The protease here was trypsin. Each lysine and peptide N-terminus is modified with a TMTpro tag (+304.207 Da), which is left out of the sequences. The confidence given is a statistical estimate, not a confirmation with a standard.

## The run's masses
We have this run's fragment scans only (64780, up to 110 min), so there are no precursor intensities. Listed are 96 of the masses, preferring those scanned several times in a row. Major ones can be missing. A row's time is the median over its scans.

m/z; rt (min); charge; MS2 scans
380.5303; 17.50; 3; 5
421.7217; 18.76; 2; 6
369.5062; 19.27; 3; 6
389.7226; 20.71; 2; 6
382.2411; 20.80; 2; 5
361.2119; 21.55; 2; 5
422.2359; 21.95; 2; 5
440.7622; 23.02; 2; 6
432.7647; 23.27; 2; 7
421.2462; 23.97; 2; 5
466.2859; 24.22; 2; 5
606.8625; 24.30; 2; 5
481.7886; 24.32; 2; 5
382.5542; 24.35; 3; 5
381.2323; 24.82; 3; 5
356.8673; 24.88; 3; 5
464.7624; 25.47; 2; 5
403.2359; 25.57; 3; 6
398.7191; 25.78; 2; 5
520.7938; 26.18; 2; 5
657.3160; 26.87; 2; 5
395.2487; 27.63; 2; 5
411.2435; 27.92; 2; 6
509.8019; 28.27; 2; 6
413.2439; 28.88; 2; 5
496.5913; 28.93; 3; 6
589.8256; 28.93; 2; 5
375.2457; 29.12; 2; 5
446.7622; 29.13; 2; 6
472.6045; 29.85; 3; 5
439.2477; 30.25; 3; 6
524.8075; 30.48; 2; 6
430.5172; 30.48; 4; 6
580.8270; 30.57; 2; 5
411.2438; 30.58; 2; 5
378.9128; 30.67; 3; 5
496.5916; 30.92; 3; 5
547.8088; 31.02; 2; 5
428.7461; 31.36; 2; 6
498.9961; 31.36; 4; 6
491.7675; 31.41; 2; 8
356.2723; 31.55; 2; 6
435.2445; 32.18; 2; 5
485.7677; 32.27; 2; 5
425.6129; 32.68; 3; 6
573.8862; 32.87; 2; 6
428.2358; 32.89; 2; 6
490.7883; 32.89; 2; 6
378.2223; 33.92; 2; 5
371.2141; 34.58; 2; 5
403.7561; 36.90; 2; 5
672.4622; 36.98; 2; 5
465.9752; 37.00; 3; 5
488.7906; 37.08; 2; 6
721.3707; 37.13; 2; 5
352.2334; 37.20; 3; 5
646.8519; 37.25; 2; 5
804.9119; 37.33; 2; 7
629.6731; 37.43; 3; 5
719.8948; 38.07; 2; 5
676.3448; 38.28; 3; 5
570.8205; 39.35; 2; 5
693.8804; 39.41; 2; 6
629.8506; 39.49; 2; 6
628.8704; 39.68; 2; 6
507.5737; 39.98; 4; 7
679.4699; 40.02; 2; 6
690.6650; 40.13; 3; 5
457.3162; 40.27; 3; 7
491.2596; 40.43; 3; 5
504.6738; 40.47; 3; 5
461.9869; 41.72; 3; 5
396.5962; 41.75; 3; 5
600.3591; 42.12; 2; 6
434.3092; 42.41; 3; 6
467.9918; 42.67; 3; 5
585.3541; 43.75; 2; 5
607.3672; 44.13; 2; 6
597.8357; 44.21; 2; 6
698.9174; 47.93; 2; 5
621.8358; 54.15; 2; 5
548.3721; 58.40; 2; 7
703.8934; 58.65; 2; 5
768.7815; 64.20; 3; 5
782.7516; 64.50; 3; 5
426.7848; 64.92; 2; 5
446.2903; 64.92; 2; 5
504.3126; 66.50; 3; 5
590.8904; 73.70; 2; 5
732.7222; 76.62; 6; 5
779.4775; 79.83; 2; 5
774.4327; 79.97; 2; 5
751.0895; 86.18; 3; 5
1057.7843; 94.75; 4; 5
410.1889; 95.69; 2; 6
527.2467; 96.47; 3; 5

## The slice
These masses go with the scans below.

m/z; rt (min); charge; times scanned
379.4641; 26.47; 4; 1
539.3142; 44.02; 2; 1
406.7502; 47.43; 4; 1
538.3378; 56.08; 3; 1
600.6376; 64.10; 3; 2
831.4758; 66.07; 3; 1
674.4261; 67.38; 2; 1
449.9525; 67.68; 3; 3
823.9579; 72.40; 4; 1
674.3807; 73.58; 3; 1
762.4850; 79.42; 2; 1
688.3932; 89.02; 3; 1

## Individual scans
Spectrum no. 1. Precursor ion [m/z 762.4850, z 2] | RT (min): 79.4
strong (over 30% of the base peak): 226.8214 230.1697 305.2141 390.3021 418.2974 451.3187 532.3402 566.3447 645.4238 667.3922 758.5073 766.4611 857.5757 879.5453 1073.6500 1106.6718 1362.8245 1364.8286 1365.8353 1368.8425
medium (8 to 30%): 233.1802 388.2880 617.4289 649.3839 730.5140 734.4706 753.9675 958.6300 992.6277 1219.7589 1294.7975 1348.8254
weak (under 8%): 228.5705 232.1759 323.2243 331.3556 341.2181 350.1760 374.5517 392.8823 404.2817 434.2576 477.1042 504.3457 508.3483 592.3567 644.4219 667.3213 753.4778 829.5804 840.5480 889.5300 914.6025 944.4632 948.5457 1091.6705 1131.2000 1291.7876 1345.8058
ID: LNLLVTDK
Est. probability: 99%
Ion assignments: 451.3187 -> y1 | 566.3447 -> y2 | 667.3922 -> y3 | 766.4611 -> y4 | 879.5453 -> y5 | 992.6277 -> y6 | 1106.6718 -> y7 | 418.2974 -> b1 | 532.3402 -> b2 | 645.4238 -> b3 | 758.5073 -> b4 | 857.5757 -> b5 | 958.6300 -> b6 | 1073.6500 -> b7 | 649.3839 -> y3-18 | 840.5480 -> b5-17 | 390.3021 -> a1 | 504.3457 -> a2 | 617.4289 -> a3 | 730.5140 -> a4 | 829.5804 -> a5 | 753.4778 -> prec-18^2 | 753.9675 -> prec-17^2 | 341.2181 -> int. NLL | 305.2141 -> intact tag

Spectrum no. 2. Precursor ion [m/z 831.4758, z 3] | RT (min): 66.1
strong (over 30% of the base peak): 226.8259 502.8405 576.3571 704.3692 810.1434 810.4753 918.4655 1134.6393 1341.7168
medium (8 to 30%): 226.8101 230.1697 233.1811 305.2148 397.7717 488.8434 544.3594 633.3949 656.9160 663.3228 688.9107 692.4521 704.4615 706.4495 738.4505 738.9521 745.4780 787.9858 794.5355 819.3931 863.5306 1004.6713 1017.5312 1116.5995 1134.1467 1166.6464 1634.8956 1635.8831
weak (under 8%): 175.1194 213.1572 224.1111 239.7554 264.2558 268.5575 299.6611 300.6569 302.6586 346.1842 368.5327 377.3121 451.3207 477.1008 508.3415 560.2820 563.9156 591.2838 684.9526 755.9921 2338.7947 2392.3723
ID: GKPLM[+15.9949]PQVVVDLGSGGTGR
Est. probability: 99%
Ion assignments: 175.1194 -> y1 | 591.2838 -> y7 | 704.3692 -> y8 | 819.3931 -> y9 | 918.4655 -> y10 | 1017.5312 -> y11 | 1116.5995 -> y12 | 1341.7168 -> y14 | 794.5355 -> b2 | 397.7717 -> b2^2 | 1004.6713 -> b4 | 502.8405 -> b4^2 | 576.3571 -> b5^2 | 688.9107 -> b7^2 | 738.4505 -> b8^2 | 787.9858 -> b9^2 | 810.1434 -> prec-64^3 | 305.2148 -> intact tag | 738.9521 -> b8^2 iso1 | 810.4753 -> prec-64^3 iso1

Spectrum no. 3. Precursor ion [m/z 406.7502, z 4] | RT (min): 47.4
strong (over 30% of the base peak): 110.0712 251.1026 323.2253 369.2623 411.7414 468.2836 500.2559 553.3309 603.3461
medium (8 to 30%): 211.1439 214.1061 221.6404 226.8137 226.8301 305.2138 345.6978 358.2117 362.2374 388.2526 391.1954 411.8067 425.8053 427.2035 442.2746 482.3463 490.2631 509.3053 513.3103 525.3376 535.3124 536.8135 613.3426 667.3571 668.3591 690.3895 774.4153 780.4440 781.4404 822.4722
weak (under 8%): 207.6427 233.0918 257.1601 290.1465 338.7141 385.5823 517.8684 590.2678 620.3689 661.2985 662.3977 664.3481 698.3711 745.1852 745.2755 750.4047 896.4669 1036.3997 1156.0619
ID: KLLAYHDR
Est. probability: 99%
Ion assignments: 290.1465 -> y2 | 427.2035 -> y3 | 214.1061 -> y3^2 | 590.2678 -> y4 | 369.2623 -> b1^2 | 425.8053 -> b2^2 | 482.3463 -> b3^2 | 517.8684 -> b4^2 | 110.0712 -> immonium H | 305.2138 -> intact tag

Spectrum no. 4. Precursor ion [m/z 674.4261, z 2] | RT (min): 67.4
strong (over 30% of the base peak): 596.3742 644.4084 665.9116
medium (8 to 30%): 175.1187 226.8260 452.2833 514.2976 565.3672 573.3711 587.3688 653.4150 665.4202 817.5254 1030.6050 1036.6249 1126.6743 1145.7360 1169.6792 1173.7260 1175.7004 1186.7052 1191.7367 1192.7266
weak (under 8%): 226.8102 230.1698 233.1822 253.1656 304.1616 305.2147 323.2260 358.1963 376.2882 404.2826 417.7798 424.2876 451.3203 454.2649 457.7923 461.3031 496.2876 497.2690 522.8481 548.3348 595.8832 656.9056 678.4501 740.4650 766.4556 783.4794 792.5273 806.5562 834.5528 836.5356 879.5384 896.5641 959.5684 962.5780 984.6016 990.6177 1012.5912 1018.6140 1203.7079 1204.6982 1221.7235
ID: FIIRPLER
Est. probability: 98%
Ion assignments: 175.1187 -> y1 | 304.1616 -> y2 | 514.2976 -> y4 | 783.4794 -> y6 | 896.5641 -> y7 | 452.2833 -> b1 | 565.3672 -> b2 | 678.4501 -> b3 | 834.5528 -> b4 | 417.7798 -> b4^2 | 522.8481 -> b6^2 | 1173.7260 -> b7 | 587.3688 -> b7^2 | 496.2876 -> y4-18 | 497.2690 -> y4-17 | 766.4556 -> y6-17 | 879.5384 -> y7-17 | 817.5254 -> b4-17 | 457.7923 -> b5-17^2 | 424.2876 -> a1 | 806.5562 -> a4 | 1145.7360 -> a7 | 665.4202 -> prec-18^2 | 665.9116 -> prec-17^2 | 305.2147 -> intact tag

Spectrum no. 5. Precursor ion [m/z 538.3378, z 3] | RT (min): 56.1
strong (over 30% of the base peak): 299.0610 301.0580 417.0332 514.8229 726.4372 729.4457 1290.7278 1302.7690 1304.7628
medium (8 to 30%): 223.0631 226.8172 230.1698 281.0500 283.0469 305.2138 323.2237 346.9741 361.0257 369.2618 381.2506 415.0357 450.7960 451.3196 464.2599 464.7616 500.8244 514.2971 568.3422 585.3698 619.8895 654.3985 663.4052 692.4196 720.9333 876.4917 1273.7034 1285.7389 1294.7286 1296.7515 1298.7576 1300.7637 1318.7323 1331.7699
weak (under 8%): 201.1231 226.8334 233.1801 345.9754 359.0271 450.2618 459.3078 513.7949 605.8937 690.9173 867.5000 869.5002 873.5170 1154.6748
ID: KYQPLSLR
Est. probability: 90%
Ion assignments: 585.3698 -> y5 | 876.4917 -> y7 | 369.2618 -> b1^2 | 450.7960 -> b2^2 | 514.8229 -> b3^2 | 619.8895 -> b5^2 | 663.4052 -> b6^2 | 568.3422 -> y5-17 | 654.3985 -> b6-18^2 | 305.2138 -> intact tag

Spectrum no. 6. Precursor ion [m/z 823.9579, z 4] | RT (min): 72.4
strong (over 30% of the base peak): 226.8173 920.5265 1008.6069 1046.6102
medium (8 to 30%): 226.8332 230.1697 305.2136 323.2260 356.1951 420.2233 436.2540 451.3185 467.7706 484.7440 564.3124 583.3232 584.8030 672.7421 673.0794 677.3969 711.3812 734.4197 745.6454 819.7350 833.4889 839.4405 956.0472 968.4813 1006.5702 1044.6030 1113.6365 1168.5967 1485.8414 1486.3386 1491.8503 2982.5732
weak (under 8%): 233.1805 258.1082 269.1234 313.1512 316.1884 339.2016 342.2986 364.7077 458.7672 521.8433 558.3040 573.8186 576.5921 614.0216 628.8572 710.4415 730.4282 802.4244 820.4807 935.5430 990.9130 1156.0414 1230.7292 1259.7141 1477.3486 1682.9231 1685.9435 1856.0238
ID: MFQQEVTITAPNGLHTRPAAQFVK
Est. probability: 90%
Ion assignments: 451.3185 -> y1 | 920.5265 -> y14^2 | 614.0216 -> y14^3 | 956.0472 -> y15^2 | 1006.5702 -> y16^2 | 1113.6365 -> y18^2 | 436.2540 -> b1 | 583.3232 -> b2 | 711.3812 -> b3 | 839.4405 -> b4 | 968.4813 -> b5 | 1168.5967 -> b7 | 269.1234 -> int. PNG | 316.1884 -> int. TIT | 305.2136 -> intact tag

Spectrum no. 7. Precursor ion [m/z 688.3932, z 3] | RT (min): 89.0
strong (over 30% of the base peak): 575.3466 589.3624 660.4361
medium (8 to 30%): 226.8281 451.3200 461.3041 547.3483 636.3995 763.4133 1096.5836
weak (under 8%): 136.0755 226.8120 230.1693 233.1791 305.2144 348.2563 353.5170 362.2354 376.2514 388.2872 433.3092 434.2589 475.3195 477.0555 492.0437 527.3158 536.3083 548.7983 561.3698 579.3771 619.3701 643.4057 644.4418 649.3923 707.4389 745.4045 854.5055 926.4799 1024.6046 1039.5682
ID: ELTDYLGIFAGQK
Est. probability: 99%
Ion assignments: 451.3200 -> y1 | 579.3771 -> y2 | 636.3995 -> y3 | 707.4389 -> y4 | 854.5055 -> y5 | 1024.6046 -> y7 | 434.2589 -> b1 | 547.3483 -> b2 | 763.4133 -> b4 | 926.4799 -> b5 | 1039.5682 -> b6 | 1096.5836 -> b7 | 433.3092 -> y1-18 | 561.3698 -> y2-18 | 619.3701 -> y3-17 | 745.4045 -> b4-18 | 136.0755 -> immonium Y | 305.2144 -> intact tag

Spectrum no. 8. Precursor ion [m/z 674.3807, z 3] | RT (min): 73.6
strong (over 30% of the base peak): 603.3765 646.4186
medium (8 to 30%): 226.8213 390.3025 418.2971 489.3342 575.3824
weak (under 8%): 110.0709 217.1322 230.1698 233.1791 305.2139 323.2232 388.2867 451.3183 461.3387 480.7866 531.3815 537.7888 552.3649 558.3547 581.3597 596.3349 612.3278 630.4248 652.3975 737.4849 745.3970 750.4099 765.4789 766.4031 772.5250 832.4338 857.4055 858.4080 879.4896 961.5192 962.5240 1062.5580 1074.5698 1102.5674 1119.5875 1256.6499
ID: LYAIHGTNANFGIGLR
Est. probability: 90%
Ion assignments: 961.5192 -> y9 | 1062.5580 -> y10 | 1119.5875 -> y11 | 1256.6499 -> y12 | 418.2971 -> b1 | 581.3597 -> b2 | 652.3975 -> b3 | 765.4789 -> b4 | 1102.5674 -> y11-17 | 390.3025 -> a1 | 737.4849 -> a4 | 110.0709 -> immonium H | 305.2139 -> intact tag | 962.5240 -> y9 iso1

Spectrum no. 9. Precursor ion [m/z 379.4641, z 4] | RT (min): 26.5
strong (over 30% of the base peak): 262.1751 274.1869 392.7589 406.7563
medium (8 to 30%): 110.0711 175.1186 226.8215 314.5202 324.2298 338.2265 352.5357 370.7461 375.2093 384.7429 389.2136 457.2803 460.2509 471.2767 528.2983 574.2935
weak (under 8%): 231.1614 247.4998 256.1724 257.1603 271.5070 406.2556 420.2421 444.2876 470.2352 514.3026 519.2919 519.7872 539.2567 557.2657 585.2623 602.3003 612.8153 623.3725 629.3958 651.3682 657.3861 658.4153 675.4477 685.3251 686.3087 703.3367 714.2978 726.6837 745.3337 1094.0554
ID: RLTHENADVR
Est. probability: 99%
Ion assignments: 175.1186 -> y1 | 274.1869 -> y2 | 389.2136 -> y3 | 460.2509 -> y4 | 574.2935 -> y5 | 703.3367 -> y6 | 231.1614 -> b1^2 | 675.4477 -> b3 | 338.2265 -> b3^2 | 406.7563 -> b4^2 | 271.5070 -> b4^3 | 471.2767 -> b5^2 | 314.5202 -> b5^3 | 528.2983 -> b6^2 | 352.5357 -> b6^3 | 257.1603 -> y2-17 | 557.2657 -> y5-17 | 685.3251 -> y6-18 | 686.3087 -> y6-17 | 658.4153 -> b3-17 | 519.2919 -> b6-18^2 | 519.7872 -> b6-17^2 | 612.8153 -> b8-17^2 | 375.2093 -> prec-17^4 | 110.0711 -> immonium H

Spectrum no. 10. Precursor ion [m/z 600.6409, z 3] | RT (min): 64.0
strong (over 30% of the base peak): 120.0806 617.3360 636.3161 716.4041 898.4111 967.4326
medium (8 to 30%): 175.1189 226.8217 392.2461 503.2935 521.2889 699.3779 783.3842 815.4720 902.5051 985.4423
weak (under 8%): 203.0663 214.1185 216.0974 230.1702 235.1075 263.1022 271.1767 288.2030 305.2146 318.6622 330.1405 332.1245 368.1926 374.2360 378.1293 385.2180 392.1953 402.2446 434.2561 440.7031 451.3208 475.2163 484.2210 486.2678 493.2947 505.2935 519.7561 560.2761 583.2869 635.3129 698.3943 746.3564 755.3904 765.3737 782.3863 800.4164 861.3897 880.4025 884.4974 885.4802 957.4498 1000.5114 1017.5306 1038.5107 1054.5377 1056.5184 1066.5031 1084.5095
ID: SEDFDSVVNTNLR
Est. probability: 99%
Ion assignments: 175.1189 -> y1 | 288.2030 -> y2 | 402.2446 -> y3 | 503.2935 -> y4 | 617.3360 -> y5 | 716.4041 -> y6 | 815.4720 -> y7 | 902.5051 -> y8 | 1017.5306 -> y9 | 392.2461 -> b1 | 521.2889 -> b2 | 636.3161 -> b3 | 783.3842 -> b4 | 898.4111 -> b5 | 985.4423 -> b6 | 1084.5095 -> b7 | 271.1767 -> y2-17 | 385.2180 -> y3-17 | 486.2678 -> y4-17 | 698.3943 -> y6-18 | 699.3779 -> y6-17 | 884.4974 -> y8-18 | 885.4802 -> y8-17 | 1000.5114 -> y9-17 | 765.3737 -> b4-18 | 880.4025 -> b5-18 | 967.4326 -> b6-18 | 1066.5031 -> b7-18 | 493.2947 -> a2 | 755.3904 -> a4 | 957.4498 -> a6 | 1056.5184 -> a7 | 203.0663 -> int. DS | 214.1185 -> int. VN | 216.0974 -> int. NT | 235.1075 -> int. DF-28 | 263.1022 -> int. DF | 330.1405 -> int. NTN | 378.1293 -> int. DFD | 120.0806 -> immonium F | 305.2146 -> intact tag
Probable second peptide in the scan: EAIASYDWAENAR [z=3] - 505.2935 -> b2 | 560.2761 -> y5 | 746.3564 -> y6 | 861.3897 -> y7 | 1054.5377 -> b7

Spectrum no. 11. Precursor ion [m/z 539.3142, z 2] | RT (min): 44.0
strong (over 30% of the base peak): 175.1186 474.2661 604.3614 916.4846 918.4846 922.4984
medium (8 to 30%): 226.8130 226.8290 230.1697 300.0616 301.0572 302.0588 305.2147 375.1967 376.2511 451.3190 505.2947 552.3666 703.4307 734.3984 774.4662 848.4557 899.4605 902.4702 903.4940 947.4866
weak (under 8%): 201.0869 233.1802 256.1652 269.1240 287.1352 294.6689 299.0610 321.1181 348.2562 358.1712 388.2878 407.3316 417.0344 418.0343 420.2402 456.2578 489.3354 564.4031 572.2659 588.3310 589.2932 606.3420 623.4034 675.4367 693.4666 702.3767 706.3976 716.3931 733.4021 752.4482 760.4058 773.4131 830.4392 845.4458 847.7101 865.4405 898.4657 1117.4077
ID: AIDVAER
Est. probability: 99%
Ion assignments: 175.1186 -> y1 | 375.1967 -> y3 | 474.2661 -> y4 | 589.2932 -> y5 | 702.3767 -> y6 | 376.2511 -> b1 | 489.3354 -> b2 | 604.3614 -> b3 | 703.4307 -> b4 | 774.4662 -> b5 | 287.1352 -> y2-17 | 358.1712 -> y3-17 | 456.2578 -> y4-18 | 572.2659 -> y5-17 | 348.2562 -> a1 | 675.4367 -> a4 | 305.2147 -> intact tag
Probable second peptide in the scan: AETQMEATK [z=3] - 451.3190 -> y1 | 505.2947 -> b2 | 552.3666 -> y2 | 606.3420 -> b3 | 623.4034 -> y3 | 734.3984 -> b4 | 752.4482 -> y4 | 865.4405 -> b5

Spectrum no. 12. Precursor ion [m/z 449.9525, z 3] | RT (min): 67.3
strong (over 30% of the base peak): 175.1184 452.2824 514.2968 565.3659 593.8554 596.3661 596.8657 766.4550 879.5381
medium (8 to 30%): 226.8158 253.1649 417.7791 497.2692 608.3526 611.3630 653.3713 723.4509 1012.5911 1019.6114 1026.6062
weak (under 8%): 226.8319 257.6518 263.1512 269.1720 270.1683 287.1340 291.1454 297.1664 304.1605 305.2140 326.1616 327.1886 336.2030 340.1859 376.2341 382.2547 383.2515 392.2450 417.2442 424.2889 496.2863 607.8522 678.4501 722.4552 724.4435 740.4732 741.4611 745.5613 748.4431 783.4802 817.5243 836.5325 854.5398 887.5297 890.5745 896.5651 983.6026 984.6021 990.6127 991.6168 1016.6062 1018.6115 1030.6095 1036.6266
The same neutral mass as scan 4, in a different charge state and at about the same time. Recurring here: that scan's b2, b3, b4^2, y1, y2, y4, y6 and y7.
ID: FIIRPLER
Est. probability: 99%
Ion assignments: 175.1184 -> y1 | 304.1605 -> y2 | 417.2442 -> y3 | 514.2968 -> y4 | 257.6518 -> y4^2 | 783.4802 -> y6 | 392.2450 -> y6^2 | 896.5651 -> y7 | 452.2824 -> b1 | 565.3659 -> b2 | 678.4501 -> b3 | 417.7791 -> b4^2 | 287.1340 -> y2-17 | 496.2863 -> y4-18 | 497.2692 -> y4-17 | 653.3713 -> y5-17 | 327.1886 -> y5-17^2 | 766.4550 -> y6-17 | 879.5381 -> y7-17 | 817.5243 -> b4-17 | 424.2889 -> a1 | 340.1859 -> int. PLE | 305.2140 -> intact tag

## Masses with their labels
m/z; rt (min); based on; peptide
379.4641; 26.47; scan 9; RLTHENADVR
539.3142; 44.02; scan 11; AIDVAER
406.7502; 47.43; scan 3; KLLAYHDR
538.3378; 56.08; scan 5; KYQPLSLR
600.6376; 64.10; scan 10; SEDFDSVVNTNLR
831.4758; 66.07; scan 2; GKPLM[+15.9949]PQVVVDLGSGGTGR
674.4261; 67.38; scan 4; FIIRPLER
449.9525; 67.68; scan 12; FIIRPLER
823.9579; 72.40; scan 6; MFQQEVTITAPNGLHTRPAAQFVK
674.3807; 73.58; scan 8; LYAIHGTNANFGIGLR
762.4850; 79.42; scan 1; LNLLVTDK
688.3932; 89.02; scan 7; ELTDYLGIFAGQK